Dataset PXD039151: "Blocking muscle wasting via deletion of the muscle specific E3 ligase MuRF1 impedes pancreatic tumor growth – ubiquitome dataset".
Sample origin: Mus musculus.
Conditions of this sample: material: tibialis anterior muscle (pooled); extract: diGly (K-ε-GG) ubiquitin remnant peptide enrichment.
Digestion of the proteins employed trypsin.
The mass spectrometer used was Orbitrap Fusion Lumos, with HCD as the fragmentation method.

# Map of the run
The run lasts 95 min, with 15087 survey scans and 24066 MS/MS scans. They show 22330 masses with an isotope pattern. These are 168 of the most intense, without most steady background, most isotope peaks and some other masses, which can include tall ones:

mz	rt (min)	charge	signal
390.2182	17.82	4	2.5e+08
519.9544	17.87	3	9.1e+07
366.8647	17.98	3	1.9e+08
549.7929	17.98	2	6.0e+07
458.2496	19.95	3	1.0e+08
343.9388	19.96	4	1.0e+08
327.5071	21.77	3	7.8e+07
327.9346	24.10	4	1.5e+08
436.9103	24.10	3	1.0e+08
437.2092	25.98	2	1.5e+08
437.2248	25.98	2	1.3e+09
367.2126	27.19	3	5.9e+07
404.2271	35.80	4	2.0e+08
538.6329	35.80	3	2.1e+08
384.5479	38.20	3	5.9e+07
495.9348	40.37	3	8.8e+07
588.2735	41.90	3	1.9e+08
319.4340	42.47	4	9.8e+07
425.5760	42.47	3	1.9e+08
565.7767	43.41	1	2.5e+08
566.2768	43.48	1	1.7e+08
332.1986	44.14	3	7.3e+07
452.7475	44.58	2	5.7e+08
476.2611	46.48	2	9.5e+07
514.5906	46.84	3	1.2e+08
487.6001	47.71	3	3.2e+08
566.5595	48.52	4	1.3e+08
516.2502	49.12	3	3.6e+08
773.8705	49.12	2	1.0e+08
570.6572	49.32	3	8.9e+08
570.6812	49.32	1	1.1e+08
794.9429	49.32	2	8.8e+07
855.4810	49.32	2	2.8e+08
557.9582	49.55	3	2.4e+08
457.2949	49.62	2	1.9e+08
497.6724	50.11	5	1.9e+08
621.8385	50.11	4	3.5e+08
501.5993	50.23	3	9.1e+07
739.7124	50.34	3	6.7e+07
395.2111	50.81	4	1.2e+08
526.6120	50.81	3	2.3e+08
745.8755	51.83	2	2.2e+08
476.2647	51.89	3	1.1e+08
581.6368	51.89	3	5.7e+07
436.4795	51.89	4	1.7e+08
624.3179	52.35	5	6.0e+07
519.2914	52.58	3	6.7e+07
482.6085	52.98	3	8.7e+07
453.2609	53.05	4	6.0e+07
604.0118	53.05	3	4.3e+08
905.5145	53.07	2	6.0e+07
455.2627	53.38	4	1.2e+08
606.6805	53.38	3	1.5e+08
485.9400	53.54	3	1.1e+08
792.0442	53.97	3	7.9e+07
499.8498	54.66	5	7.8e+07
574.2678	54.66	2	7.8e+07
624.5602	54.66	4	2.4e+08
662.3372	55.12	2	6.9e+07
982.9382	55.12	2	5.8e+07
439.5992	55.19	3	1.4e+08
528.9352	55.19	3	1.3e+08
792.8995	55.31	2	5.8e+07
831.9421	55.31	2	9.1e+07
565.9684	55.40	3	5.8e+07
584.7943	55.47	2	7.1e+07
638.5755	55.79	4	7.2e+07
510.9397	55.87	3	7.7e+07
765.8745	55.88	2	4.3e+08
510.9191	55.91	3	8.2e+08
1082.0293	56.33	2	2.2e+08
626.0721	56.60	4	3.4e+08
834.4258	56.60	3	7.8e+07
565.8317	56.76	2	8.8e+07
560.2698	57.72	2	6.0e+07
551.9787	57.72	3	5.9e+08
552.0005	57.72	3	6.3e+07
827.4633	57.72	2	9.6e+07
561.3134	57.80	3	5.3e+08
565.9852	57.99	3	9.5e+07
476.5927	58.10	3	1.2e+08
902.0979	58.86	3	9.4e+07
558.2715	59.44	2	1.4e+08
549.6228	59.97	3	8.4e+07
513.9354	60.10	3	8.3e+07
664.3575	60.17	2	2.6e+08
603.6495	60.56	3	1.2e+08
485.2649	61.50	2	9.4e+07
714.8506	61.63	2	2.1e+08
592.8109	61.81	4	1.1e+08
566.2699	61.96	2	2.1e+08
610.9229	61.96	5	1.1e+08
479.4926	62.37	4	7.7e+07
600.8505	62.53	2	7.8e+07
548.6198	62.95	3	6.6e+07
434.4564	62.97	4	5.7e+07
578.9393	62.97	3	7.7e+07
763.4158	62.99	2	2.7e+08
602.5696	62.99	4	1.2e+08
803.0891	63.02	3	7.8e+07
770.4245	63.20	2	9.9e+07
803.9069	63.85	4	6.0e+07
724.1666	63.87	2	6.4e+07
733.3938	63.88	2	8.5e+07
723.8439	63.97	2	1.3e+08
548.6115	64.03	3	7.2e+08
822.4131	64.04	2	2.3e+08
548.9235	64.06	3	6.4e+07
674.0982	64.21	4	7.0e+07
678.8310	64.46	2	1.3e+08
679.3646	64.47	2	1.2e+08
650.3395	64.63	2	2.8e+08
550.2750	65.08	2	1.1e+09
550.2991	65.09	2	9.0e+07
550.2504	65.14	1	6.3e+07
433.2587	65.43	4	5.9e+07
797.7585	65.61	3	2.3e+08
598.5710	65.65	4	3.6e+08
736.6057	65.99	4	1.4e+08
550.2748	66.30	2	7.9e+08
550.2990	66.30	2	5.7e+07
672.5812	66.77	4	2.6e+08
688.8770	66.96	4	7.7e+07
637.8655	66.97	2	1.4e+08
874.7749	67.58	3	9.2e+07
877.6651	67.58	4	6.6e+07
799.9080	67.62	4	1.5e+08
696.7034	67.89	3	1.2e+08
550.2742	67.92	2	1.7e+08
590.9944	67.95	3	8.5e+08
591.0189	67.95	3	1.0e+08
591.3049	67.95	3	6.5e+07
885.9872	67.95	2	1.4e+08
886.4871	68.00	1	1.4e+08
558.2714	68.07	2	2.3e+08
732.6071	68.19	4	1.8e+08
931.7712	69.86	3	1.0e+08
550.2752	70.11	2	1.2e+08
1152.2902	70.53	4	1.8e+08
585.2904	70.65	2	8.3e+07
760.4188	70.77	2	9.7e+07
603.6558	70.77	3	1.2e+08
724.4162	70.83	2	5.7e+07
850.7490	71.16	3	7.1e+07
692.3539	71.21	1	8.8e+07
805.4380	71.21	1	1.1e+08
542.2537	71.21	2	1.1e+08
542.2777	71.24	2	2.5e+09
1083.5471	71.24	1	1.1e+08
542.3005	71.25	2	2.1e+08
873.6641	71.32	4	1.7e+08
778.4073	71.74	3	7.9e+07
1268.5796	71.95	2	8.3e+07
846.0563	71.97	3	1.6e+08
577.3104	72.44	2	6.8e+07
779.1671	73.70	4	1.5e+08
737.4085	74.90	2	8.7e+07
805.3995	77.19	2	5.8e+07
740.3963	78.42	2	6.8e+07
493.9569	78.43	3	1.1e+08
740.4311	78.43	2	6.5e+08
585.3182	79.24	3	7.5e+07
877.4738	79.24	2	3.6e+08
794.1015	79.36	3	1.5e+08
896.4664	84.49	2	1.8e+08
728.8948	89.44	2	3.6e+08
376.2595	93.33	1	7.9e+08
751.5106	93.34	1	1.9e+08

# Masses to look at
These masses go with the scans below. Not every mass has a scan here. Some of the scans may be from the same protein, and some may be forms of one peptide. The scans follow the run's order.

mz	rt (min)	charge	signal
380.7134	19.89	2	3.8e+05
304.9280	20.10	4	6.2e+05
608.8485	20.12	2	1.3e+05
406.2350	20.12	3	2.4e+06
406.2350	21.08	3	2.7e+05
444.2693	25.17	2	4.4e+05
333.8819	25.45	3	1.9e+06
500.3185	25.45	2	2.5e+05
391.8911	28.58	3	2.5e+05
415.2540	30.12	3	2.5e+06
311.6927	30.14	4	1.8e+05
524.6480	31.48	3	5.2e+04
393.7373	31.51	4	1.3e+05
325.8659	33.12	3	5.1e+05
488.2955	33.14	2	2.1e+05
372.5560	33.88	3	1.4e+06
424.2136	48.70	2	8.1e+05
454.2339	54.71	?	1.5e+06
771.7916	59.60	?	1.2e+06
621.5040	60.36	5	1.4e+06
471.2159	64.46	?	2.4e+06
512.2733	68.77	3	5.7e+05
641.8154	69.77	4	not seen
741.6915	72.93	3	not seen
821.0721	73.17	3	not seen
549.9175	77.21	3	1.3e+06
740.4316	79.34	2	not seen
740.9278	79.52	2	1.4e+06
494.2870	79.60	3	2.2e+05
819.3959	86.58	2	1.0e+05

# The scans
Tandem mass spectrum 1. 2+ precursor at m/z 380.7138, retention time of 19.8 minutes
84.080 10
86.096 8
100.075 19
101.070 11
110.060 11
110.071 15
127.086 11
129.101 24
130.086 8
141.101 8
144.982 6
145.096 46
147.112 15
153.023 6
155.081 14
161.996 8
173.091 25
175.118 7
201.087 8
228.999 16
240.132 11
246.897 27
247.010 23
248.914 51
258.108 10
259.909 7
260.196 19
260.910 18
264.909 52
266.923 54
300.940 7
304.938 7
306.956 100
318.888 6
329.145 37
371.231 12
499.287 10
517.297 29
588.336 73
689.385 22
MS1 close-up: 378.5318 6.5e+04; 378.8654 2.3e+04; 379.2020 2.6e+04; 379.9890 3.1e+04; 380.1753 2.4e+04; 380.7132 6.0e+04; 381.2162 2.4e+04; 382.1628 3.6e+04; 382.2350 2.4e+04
Candidate peptides:
1. ATAEQLK, 90%
Source protein: Albumin (Alb, P07724)
Assignments: {"y5": 588.336, "a2": 145.096, "internal AEQ": 329.145, "y4": 517.297, "b2": 173.091, "y1-H2O": 129.101, "y6": 689.385, "y2": 260.196, "y1": 147.112, "b2-H2O": 155.081, "y3-NH3": 371.231, "imm Q": 101.070, "y4-H2O": 499.287, "imm K-NH3": 84.080, "y1-NH3": 130.086, "imm L/I": 86.096}

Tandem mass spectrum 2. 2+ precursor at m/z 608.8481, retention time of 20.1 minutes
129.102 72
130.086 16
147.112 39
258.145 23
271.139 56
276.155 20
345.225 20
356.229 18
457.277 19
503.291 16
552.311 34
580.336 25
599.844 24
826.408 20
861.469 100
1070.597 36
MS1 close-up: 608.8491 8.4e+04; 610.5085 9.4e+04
Candidate peptides:
1. LK(gg)TKENLEK, 99%
Source protein: Caveolae-associated protein 1 (Cavin1, O54724)
Assignments: {"y7": 861.469, "y1-H2O": 129.102, "y1": 147.112, "b8": 1070.597, "y8++": 552.311, "prec-H2O++": 599.844, "y2-H2O": 258.145, "y2": 276.155, "b3": 457.277, "b2": 356.229, "y4": 503.291, "y1-NH3": 130.086}

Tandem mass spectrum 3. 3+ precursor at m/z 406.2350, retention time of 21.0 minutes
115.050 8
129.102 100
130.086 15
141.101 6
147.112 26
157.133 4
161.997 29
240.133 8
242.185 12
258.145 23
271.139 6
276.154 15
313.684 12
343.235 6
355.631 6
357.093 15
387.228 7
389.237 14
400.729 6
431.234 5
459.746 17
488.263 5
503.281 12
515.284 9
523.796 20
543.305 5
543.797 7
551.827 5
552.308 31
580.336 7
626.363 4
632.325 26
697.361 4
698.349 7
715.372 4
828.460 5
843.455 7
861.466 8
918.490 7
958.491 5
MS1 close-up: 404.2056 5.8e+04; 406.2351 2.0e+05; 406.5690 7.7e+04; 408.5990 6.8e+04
Same neutral mass as scan 2, at another charge. Recurring here: scan 2's y1, y2, y4, y7 and y8++.
Candidate peptides:
1. LK(gg)TKENLEK, 75%
2. LKTK(gg)ENLEK, 25%
Source protein: Caveolae-associated protein 1 (Cavin1, O54724)
Assignments for the leading candidate: {"y1-H2O": 129.102, "y8++": 552.308, "y1": 147.112, "y5": 632.325, "y2-H2O": 258.145, "y2": 276.154, "y1-NH3": 130.086, "y3": 389.237, "y4": 503.281, "y7": 861.466, "y8-NH3++": 543.797, "y7-H2O": 843.455, "y8-H2O++": 543.305, "y7++": 431.234, "b6": 828.460}

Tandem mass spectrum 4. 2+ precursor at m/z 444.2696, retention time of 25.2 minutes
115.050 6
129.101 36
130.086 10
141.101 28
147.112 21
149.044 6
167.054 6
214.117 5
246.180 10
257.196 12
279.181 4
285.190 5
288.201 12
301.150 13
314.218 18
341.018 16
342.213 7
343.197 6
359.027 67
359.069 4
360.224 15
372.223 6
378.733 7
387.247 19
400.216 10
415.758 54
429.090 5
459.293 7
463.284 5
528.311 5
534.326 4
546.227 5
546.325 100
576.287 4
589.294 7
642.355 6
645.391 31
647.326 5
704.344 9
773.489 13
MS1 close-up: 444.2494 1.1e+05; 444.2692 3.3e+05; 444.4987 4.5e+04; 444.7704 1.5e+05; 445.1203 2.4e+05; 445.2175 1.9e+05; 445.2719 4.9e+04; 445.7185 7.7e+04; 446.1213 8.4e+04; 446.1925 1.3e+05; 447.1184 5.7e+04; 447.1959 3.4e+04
Candidate peptides:
1. K(gg)VSVNVK, 99%
Source protein: Caveolae-associated protein 1 (Cavin1, O54724)
Assignments: {"y5": 546.325, "y1-H2O": 129.101, "y6": 645.391, "y1": 147.112, "a2": 314.218, "y3": 360.224, "internal SVN": 301.150, "y2": 246.180, "internal VSVN": 400.216, "y1-NH3": 130.086, "b2": 342.213, "y4": 459.293, "b5": 642.355, "y3-NH3": 343.197, "b4": 528.311}

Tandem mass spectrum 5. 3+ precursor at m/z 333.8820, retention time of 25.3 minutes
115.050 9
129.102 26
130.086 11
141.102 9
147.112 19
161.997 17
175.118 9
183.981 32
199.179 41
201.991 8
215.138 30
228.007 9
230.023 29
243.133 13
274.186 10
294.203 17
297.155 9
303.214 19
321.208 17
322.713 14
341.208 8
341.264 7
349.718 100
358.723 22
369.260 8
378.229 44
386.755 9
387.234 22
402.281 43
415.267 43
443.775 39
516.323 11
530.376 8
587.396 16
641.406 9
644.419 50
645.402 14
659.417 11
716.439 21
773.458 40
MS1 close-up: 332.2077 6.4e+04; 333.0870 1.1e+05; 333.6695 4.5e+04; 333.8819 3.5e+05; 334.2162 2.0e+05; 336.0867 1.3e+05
Candidate peptides:
1. LLEK(gg)VRK, 99%
Source protein: Caveolae-associated protein 1 (Cavin1, O54724) (or a close relative)
Assignments: {"y4": 644.419, "y5-H2O++": 378.229, "y3": 402.281, "a2": 199.179, "y5": 773.458, "y6++": 443.775, "y1-H2O": 129.102, "y5++": 387.234, "y1": 147.112, "y2": 303.214, "y4++": 322.713, "y1-NH3": 130.086}

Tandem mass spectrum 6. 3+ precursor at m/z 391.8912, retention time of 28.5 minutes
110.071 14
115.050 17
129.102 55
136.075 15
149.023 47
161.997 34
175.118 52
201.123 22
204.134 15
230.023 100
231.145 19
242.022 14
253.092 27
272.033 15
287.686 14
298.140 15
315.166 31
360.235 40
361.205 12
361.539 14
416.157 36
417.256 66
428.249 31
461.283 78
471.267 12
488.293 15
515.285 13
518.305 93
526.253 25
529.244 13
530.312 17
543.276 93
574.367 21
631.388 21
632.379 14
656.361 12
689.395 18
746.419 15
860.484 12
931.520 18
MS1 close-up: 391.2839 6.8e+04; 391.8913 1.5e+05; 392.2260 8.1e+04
Candidate peptides:
1. KADIDLTK(gg)R, 99%
Source protein: Small ribosomal subunit protein uS13 (Rps18, P62270)
Assignments: {"y3": 518.305, "b5": 543.276, "y2": 417.256, "y1": 175.118, "b3": 315.166, "b4": 428.249, "b5-NH3": 526.253, "y4": 631.388, "y5": 746.419, "b3-NH3": 298.140, "a5": 515.285, "b6": 656.361}

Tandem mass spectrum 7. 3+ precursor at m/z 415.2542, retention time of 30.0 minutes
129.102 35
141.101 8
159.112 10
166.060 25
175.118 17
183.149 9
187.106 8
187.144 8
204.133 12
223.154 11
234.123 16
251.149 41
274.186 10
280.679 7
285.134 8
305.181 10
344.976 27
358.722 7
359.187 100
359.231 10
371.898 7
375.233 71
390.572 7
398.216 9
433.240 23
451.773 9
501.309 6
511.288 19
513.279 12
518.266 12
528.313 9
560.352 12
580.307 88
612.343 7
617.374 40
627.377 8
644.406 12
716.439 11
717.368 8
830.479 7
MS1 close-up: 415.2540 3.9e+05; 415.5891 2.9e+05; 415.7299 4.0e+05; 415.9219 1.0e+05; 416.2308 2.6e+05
Candidate peptides:
1. KVSVNVK(gg)TVR, 99%
Source protein: Caveolae-associated protein 1 (Cavin1, O54724)
Assignments: {"y3": 375.233, "y4": 617.374, "b5-NH3": 511.288, "y1": 175.118, "y5": 716.439, "y2": 274.186, "b5": 528.313, "b6": 627.377, "y6": 830.479, "y5++": 358.722}
Likely also present: IHFGATGK, 2+, precursor 415.73. Ions: y2 204.133, b2 251.149, y3 305.181, b3 398.216, y5 433.240, y6 580.307, y7 717.368

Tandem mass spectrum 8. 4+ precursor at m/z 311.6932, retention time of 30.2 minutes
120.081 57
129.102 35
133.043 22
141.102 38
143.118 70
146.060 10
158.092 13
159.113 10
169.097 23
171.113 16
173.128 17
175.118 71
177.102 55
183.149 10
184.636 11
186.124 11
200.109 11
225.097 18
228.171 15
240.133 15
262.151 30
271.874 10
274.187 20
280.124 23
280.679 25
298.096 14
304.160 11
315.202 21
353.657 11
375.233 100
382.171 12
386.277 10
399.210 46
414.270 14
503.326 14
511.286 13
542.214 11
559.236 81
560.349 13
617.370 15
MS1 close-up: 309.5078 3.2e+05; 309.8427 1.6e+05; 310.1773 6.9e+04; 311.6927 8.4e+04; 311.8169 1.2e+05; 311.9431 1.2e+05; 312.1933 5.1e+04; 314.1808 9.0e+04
The same neutral mass as scan 7, in a different charge state and at about the same time. The peaks in common include scan 7's y1, y2, y3 and y4.
Candidate peptides:
1. KVSVNVK(gg)TVR, 99%
Source protein: Caveolae-associated protein 1 (Cavin1, O54724)
Assignments: {"y3": 375.233, "y1": 175.118, "b3": 315.202, "y2": 274.187, "y4": 617.370, "b2": 228.171, "b4": 414.270, "y1-NH3": 158.092, "b5-NH3": 511.286, "a4": 386.277}

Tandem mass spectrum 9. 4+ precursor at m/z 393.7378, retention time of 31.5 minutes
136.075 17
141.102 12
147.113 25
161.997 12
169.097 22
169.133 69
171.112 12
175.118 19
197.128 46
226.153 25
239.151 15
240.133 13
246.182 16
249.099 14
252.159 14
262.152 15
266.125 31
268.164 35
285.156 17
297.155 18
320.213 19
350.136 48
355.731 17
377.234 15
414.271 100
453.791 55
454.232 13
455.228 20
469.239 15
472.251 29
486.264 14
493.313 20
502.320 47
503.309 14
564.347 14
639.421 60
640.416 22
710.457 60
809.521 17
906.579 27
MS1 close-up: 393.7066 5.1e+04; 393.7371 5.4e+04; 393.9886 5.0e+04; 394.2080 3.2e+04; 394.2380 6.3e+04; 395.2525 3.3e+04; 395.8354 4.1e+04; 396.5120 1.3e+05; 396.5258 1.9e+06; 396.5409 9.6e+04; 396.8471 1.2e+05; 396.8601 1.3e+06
Candidate peptides:
1. QK(gg)TPPPVAPKPAVK, 99%
Source protein: Synaptopodin-2 (Synpo2, Q91YE8)
Assignments: {"y4": 414.271, "internal PV-CO": 169.133, "y6": 639.421, "y7": 710.457, "y9++": 453.791, "y10++": 502.320, "internal PV": 197.128, "internal PVA": 268.164, "b3": 472.251, "y9": 906.579, "y1": 147.113, "internal PK": 226.153, "internal AP": 169.097, "internal PVAPK": 493.313, "b3-NH3": 455.228, "y6++": 320.213, "y8": 809.521, "b4++": 285.156, "y7++": 355.731, "y2": 246.182, "internal AP-CO": 141.102, "internal VA": 171.112}

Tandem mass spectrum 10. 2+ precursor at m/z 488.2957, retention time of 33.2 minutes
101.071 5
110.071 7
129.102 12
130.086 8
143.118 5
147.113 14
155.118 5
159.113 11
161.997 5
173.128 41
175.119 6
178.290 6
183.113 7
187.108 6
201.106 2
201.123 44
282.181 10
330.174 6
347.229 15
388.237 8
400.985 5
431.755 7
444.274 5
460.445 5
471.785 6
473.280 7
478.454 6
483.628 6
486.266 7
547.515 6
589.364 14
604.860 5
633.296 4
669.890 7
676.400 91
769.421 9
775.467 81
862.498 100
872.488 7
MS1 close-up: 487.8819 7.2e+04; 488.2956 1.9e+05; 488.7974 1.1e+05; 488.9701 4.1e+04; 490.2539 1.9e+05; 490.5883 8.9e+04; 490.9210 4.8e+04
Candidate peptides:
1. LSVSK(gg)SLK, 99%
Source protein: Caveolae-associated protein 1 (Cavin1, O54724)
Assignments: {"y7": 862.498, "y5": 676.400, "y6": 775.467, "b2": 201.123, "a2": 173.128, "y3": 347.229, "y4": 589.364, "y1": 147.113, "y1-H2O": 129.102, "internal SV-CO": 159.113, "b3-H2O": 282.181, "y6++": 388.237, "y1-NH3": 130.086, "b2-H2O": 183.113, "y7++": 431.755, "internal SV": 187.108}

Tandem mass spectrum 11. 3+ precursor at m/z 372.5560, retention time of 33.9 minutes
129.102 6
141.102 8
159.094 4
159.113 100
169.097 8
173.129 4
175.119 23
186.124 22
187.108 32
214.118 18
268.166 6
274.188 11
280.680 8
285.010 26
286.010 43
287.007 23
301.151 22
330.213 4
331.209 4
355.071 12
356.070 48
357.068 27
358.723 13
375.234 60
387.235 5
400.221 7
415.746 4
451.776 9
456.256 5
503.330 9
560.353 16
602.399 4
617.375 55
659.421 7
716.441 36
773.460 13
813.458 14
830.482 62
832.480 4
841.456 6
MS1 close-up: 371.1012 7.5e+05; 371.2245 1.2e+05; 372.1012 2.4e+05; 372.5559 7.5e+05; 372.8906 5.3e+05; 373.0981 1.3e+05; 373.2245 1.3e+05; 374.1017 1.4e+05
Compared with scan 7, this peptide measures about 128.09 Da lighter. The peaks in common include scan 7's y1, y2, y3, y4, y5, y5++ and y6. Shifted by that mass: that scan's b5 to 400.221 (b4 here).
Candidate peptides:
1. VSVNVK(gg)TVR, 99%
Source protein: Caveolae-associated protein 1 (Cavin1, O54724)
Assignments: {"a2": 159.113, "y6": 830.482, "y3": 375.234, "y4": 617.375, "y5": 716.441, "b2": 187.108, "y1": 175.119, "internal VN-CO": 186.124, "internal SVN": 301.151, "internal VN": 214.118, "y6-NH3": 813.458, "y5++": 358.723, "y2": 274.188, "b2-H2O": 169.097, "b4": 400.221, "b3-H2O": 268.166, "internal NVK(gg)": 456.256, "y6++": 415.746}

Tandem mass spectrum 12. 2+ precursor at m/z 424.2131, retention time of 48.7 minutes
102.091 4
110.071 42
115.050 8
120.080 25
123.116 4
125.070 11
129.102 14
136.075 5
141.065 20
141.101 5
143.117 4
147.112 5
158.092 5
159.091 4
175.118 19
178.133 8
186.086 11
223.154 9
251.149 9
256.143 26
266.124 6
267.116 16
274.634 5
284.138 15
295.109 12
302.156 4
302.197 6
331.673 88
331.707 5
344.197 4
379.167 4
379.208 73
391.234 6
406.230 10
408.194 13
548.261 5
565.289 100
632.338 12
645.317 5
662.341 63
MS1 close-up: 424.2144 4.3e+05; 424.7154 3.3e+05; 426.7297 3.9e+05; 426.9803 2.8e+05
Candidate peptides:
1. GGAPWGFR, 99%
Source protein: Synaptopodin-2 (Synpo2, Q91YE8) (or a close relative)
Assignments: {"y4": 565.289, "y5++": 331.673, "y3": 379.208, "y5": 662.341, "internal PW-CO": 256.143, "imm F": 120.080, "y1": 175.118, "internal PW": 284.138, "b3": 186.086, "b2": 115.050, "a3": 158.092, "y4-NH3++": 274.634, "y5-NH3": 645.317, "y4-NH3": 548.261, "imm W": 159.091}

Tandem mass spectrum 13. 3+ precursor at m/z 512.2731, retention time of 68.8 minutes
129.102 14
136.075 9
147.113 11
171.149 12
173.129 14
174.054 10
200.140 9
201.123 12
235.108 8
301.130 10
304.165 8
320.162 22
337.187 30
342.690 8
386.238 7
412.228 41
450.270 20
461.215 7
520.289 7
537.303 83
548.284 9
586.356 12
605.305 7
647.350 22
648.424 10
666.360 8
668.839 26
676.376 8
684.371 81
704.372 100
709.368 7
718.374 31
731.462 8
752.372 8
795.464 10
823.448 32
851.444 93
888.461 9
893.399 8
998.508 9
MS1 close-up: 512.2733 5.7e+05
Candidate peptides:
1. VVRYEGFFSLW(kyn)K, 90%
Source protein: Mitochondrial 2-oxoglutarate/malate carrier protein (Slc25a11, Q9CR62)
Assignments: {"b6": 704.372, "b7": 851.444, "y4": 537.303, "y5": 684.371, "a7": 823.448, "y11++": 718.374, "y2": 337.187, "y10++": 668.839, "y2-NH3": 320.162, "b5": 647.350, "y3": 450.270, "y1-H2O": 129.102, "internal SL-CO": 173.129, "internal SL": 201.123, "a2": 171.149, "y1": 147.113, "y7": 888.461, "internal VRYE": 548.284, "b8": 998.508, "imm Y": 136.075, "internal FS": 235.108, "y5++": 342.690, "y5-H2O": 666.360, "internal LW(kyn)": 304.165, "a6": 676.376, "y11-H2O++": 709.368}

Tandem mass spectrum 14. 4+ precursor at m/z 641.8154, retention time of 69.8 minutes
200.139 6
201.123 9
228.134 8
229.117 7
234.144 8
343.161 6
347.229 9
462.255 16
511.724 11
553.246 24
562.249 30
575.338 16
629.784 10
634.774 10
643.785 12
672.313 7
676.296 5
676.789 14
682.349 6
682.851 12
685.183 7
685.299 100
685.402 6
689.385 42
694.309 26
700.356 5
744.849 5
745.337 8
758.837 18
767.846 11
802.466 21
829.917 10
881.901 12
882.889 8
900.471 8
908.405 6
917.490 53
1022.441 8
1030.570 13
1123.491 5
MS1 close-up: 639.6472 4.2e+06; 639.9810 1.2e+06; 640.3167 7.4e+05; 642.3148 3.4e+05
Candidate peptides:
1. NLQHHDYNTYTFLDLNLDLSK, 99%
Source protein: NADH dehydrogenase [ubiquinone] flavoprotein 3, mitochondrial (Ndufv3, Q8BK30)
Assignments: {"b11-H2O++": 685.299, "y8": 917.490, "y6": 689.385, "b9++": 562.249, "b11++": 694.309, "b9-H2O++": 553.246, "y7": 802.466, "b12-H2O++": 758.837, "y4": 462.255, "y5": 575.338, "y9": 1030.570, "b14++": 881.901, "b10++": 643.785, "b12++": 767.846, "b8++": 511.724, "b10-H2O++": 634.774, "internal LS": 201.123, "y3": 347.229, "b6": 745.337, "b8": 1022.441, "b2": 228.134, "y2": 234.144, "y8-NH3": 900.471, "internal LD": 229.117, "a2": 200.139, "internal DLN": 343.161, "b7": 908.405, "b9": 1123.491}

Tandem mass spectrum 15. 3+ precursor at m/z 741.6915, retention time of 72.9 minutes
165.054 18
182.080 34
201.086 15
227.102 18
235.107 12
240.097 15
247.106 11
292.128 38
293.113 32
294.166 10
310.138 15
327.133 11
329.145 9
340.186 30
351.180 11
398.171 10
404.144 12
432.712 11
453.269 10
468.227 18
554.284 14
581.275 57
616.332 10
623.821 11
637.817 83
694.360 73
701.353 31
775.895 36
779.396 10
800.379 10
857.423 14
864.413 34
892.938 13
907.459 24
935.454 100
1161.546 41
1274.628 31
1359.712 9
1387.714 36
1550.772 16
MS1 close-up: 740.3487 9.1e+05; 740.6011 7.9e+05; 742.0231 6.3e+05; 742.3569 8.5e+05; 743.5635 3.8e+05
Candidate peptides:
1. RHPYFYAPELLYYAEQY, 99%
Source protein: Albumin (Alb, P07724)
Assignments: {"b7": 935.454, "b10++": 637.817, "b11++": 694.360, "b9++": 581.275, "b9": 1161.546, "y2-H2O": 292.128, "b12++": 775.895, "b11": 1387.714, "b6": 864.413, "y1": 182.080, "y2-NH3": 293.113, "b5": 701.353, "b10": 1274.628, "internal PEL": 340.186, "a7": 907.459, "b7++": 468.227, "internal PE": 227.102, "b12": 1550.772, "internal AE": 201.086, "y2": 310.138, "b13++": 857.423, "b4": 554.284, "b14++": 892.938, "internal YA": 235.107, "b5++": 351.180, "b6++": 432.712, "internal YY": 327.133, "internal PELLY": 616.332, "b2": 294.166, "internal YYA": 398.171, "internal PELLYY": 779.396, "internal PELL": 453.269, "a11": 1359.712, "internal AEQ": 329.145}

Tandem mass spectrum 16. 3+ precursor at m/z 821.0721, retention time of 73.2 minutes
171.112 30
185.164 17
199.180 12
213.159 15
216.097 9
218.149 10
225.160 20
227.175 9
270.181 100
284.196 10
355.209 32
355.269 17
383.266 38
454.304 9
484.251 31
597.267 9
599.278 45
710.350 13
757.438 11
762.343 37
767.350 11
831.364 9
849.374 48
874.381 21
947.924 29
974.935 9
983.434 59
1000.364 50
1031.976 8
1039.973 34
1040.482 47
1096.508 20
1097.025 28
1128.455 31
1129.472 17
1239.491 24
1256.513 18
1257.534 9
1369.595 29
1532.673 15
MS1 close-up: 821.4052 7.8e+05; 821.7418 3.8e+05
Candidate peptides:
1. GLVLIAFSQYLQKC(triox)SYDEHAK, 90%
Source protein: Albumin (Alb, P07724)
Assignments: {"b3": 270.181, "y16++": 983.434, "y8": 1000.364, "y7": 849.374, "y17++ M+1": 1040.482, "y5": 599.278, "b4": 383.266, "y6": 762.343, "y17++": 1039.973, "y3": 355.209, "y9": 1128.455, "y4": 484.251, "b2": 171.112, "y15++": 947.924, "y11": 1369.595, "y10-NH3": 1239.491, "y14++": 874.381, "y18++": 1096.508, "y10": 1256.513, "a4": 355.269, "internal LV-CO": 185.164, "internal LV": 213.159, "y12": 1532.673, "internal LI-CO": 199.180, "y2": 218.149, "y16-NH3++": 974.935, "y7-H2O": 831.364, "internal LI": 227.175, "internal SQ": 216.097}

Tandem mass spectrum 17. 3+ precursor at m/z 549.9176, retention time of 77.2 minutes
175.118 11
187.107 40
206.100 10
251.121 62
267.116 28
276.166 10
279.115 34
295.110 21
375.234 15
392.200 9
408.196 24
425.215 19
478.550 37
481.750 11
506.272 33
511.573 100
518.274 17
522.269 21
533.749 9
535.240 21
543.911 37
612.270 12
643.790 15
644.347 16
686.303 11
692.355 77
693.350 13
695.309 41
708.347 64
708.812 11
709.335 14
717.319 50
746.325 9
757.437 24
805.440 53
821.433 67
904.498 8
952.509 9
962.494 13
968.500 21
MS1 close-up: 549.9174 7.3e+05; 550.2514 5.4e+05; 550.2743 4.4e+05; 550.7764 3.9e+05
Candidate peptides:
1. DVFLGTFLYEYSR + a calcium ion in place of two protons (+37.947 Da) (site open), 30%
2. none of these, 70%
Source protein: Albumin (Alb, P07724), if the peptide is right
Assignments: {"y12+++": 511.573, "y11++": 717.319, "a2": 187.107, "prec-H2O+++": 543.911, "y11+++": 478.550, "y3-NH3": 408.196, "y3": 425.215, "y10++": 643.790, "y1": 175.118, "y11-NH3++": 708.812}

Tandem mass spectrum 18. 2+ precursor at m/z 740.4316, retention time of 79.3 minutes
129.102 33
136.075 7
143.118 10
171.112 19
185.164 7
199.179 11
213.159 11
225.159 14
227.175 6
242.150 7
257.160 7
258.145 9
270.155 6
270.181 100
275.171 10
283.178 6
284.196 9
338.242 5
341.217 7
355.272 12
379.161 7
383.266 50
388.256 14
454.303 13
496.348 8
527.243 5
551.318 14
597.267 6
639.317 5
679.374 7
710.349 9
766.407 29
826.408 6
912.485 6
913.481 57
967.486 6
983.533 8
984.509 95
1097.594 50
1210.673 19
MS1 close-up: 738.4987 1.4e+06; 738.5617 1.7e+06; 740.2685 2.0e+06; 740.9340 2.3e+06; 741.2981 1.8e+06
Against scan 16, the neutral mass is about 981.35 Da lighter. Shared peaks include scan 16's b2, b3 and b4. Shifted by that mass: scan 16's y10 to 275.171 (y2 here), y11 to 388.256 (y3 here), y12 to 551.318 (y4 here).
Candidate peptides:
1. GLVLIAFSQYLQK, 99%
Source protein: Albumin (Alb, P07724)
Assignments: {"b3": 270.181, "y8": 984.509, "y7": 913.481, "y9": 1097.594, "b4": 383.266, "y1-H2O": 129.102, "y6": 766.407, "b2": 171.112, "y10": 1210.673, "y4": 551.318, "y3": 388.256, "a4": 355.272, "internal LV": 213.159, "internal LI-CO": 199.179, "a2": 143.118, "y2": 275.171, "y2-NH3": 258.145, "b5": 496.348, "imm Y": 136.075, "y2-H2O": 257.160, "y5": 679.374, "internal SQY": 379.161, "internal LQ": 242.150, "internal LV-CO": 185.164, "y8-NH3": 967.486, "internal LI": 227.175}

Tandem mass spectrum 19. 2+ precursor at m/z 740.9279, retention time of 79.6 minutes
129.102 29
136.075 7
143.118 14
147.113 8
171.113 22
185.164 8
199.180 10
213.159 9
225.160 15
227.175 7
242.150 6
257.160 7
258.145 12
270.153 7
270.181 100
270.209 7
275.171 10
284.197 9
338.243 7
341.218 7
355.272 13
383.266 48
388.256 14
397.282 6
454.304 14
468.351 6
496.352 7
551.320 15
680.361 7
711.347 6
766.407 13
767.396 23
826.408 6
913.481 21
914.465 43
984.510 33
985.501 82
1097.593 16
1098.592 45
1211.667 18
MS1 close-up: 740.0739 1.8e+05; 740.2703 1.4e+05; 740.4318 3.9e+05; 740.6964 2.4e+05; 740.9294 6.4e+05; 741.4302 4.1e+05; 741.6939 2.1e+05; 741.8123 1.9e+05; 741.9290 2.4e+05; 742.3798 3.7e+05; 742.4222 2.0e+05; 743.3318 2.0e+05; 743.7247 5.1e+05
Relative to scan 18, this peptide measures about 0.99 Da heavier. Shared peaks include scan 18's b2, b3, b4, b5, y2, y3 and y4. Moved by the same mass: scan 18's y5 to 680.361, y6 to 767.396, y7 to 914.465, y8 to 985.501, y9 to 1098.592.
Candidate peptides:
1. GLVLIAFSQ(deam)YLQK, 90%
Source protein: Albumin (Alb, P07724)
Assignments: {"b3": 270.181, "y8": 985.501, "b4": 383.266, "y9": 1098.592, "y7": 914.465, "y1-H2O": 129.102, "y6": 767.396, "b2": 171.113, "y10": 1211.667, "y4": 551.320, "y3": 388.256, "a2": 143.118, "a4": 355.272, "y2-NH3": 258.145, "internal LI-CO": 199.180, "y2": 275.171, "internal LV": 213.159, "internal LV-CO": 185.164, "y1": 147.113, "imm Y": 136.075, "y5": 680.361, "internal LI": 227.175, "b5": 496.352, "y2-H2O": 257.160, "internal LQ": 242.150, "internal VLIA": 397.282}

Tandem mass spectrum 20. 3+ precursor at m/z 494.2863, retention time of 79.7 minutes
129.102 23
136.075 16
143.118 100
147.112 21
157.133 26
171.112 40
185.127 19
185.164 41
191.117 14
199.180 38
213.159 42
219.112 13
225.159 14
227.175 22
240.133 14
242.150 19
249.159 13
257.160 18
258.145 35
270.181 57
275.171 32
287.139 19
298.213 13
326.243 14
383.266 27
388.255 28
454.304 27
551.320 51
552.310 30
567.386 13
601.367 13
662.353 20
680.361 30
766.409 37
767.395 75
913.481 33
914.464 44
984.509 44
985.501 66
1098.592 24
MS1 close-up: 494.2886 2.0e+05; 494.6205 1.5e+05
Same neutral mass as scan 19, in a different charge state and at about the same time. Shared peaks include that scan's y2, y3, y4, y5, y6, y7, y8 and y9.
Candidate peptides:
1. GLVLIAFSQ(deam)YLQK, 98%
Source protein: Albumin (Alb, P07724)
Assignments: {"a2": 143.118, "y6": 767.395, "y8": 985.501, "b3": 270.181, "y4": 551.320, "y7": 914.464, "internal LV": 213.159, "internal LV-CO": 185.164, "b2": 171.112, "internal LI-CO": 199.180, "y2-NH3": 258.145, "y2": 275.171, "y5": 680.361, "y3": 388.255, "b4": 383.266, "internal IA-CO": 157.133, "y9": 1098.592, "y1-H2O": 129.102, "internal LI": 227.175, "y1": 147.112, "internal IA": 185.127, "internal LQ": 242.150, "y2-H2O": 257.160, "imm Y": 136.075, "internal LVL": 326.243, "internal AF-CO": 191.117, "internal AF": 219.112, "b6": 567.386, "internal LIA": 298.213}

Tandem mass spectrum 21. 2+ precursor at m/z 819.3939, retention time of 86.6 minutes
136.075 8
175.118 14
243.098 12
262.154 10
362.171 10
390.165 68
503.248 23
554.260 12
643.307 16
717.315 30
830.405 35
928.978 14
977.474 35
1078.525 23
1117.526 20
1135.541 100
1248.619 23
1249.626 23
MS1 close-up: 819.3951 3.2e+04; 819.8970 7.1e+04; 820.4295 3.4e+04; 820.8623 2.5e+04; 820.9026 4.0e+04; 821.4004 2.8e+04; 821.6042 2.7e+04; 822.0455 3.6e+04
Candidate peptides:
1. (fo)-DVFLGTFLYEYSR, 90%
Source protein: Albumin (Alb, P07724)
Assignments: {"y9": 1135.541, "b3": 390.165, "y7": 977.474, "y6": 830.405, "y5": 717.315, "y10 M+1": 1249.626, "y10": 1248.619, "y8": 1078.525, "b4": 503.248, "y9-H2O": 1117.526, "b6-H2O": 643.307, "y1": 175.118, "y4": 554.260, "b2": 243.098, "a3": 362.171, "y2": 262.154, "imm Y": 136.075}

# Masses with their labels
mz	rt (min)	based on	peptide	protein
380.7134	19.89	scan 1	ATAEQLK	Alb
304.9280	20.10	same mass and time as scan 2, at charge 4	LK(gg)TKENLEK	Cavin1
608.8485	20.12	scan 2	LK(gg)TKENLEK	Cavin1
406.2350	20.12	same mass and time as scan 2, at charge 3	LK(gg)TKENLEK	Cavin1
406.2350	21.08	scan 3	LK(gg)TKENLEK (site uncertain)	Cavin1
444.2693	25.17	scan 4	K(gg)VSVNVK	Cavin1
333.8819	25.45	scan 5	LLEK(gg)VRK	Cavin1 (or a close relative)
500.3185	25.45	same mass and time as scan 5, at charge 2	LLEK(gg)VRK	Cavin1 (or a close relative)
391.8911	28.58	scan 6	KADIDLTK(gg)R	Rps18
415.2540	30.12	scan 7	KVSVNVK(gg)TVR	Cavin1
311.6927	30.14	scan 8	KVSVNVK(gg)TVR	Cavin1
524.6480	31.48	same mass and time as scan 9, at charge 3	QK(gg)TPPPVAPKPAVK	Synpo2
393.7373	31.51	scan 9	QK(gg)TPPPVAPKPAVK	Synpo2
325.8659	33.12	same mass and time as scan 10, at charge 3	LSVSK(gg)SLK	Cavin1
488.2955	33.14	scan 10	LSVSK(gg)SLK	Cavin1
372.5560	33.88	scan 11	VSVNVK(gg)TVR	Cavin1
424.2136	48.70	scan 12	GGAPWGFR	Synpo2 (or a close relative)
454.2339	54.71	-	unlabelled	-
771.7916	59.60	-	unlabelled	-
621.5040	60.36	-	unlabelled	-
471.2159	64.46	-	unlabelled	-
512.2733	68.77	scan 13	VVRYEGFFSLW(kyn)K	Slc25a11
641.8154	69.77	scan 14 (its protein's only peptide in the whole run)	NLQHHDYNTYTFLDLNLDLSK	Ndufv3 (rests on one peptide)
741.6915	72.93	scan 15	RHPYFYAPELLYYAEQY	Alb
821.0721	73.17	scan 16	GLVLIAFSQYLQKC(triox)SYDEHAK	Alb
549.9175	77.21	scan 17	DVFLGTFLYEYSR with a calcium ion in place of two protons (+37.947 Da); the site is not settled (only a guess)	Alb, if the peptide is right
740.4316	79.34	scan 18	GLVLIAFSQYLQK	Alb
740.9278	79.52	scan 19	GLVLIAFSQ(deam)YLQK	Alb
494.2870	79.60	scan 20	GLVLIAFSQ(deam)YLQK	Alb
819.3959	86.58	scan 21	(fo)-DVFLGTFLYEYSR	Alb

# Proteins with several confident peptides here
- Scans 1, 15, 16, 18, 19, 20 and 21: 5 peptides of Albumin (Alb, P07724). These scans cover residues 45-65, 169-185, 348-360 and 563-569 of its 608 residues. Scan 17 may belong here too.
- Scans 2, 3, 4, 5, 7, 8, 10 and 11: 6 peptides of Caveolae-associated protein 1 (Cavin1, O54724). These scans cover residues 112-127, 168-175 and 259-267 of its 392 residues. 1 of the peptides could also come from a close relative.
- Scans 9 and 12: 2 peptides of Synaptopodin-2 (Synpo2, Q91YE8). These scans cover residues 13-20 and 742-755 of its 1087 residues. 1 of the peptides could also come from a close relative.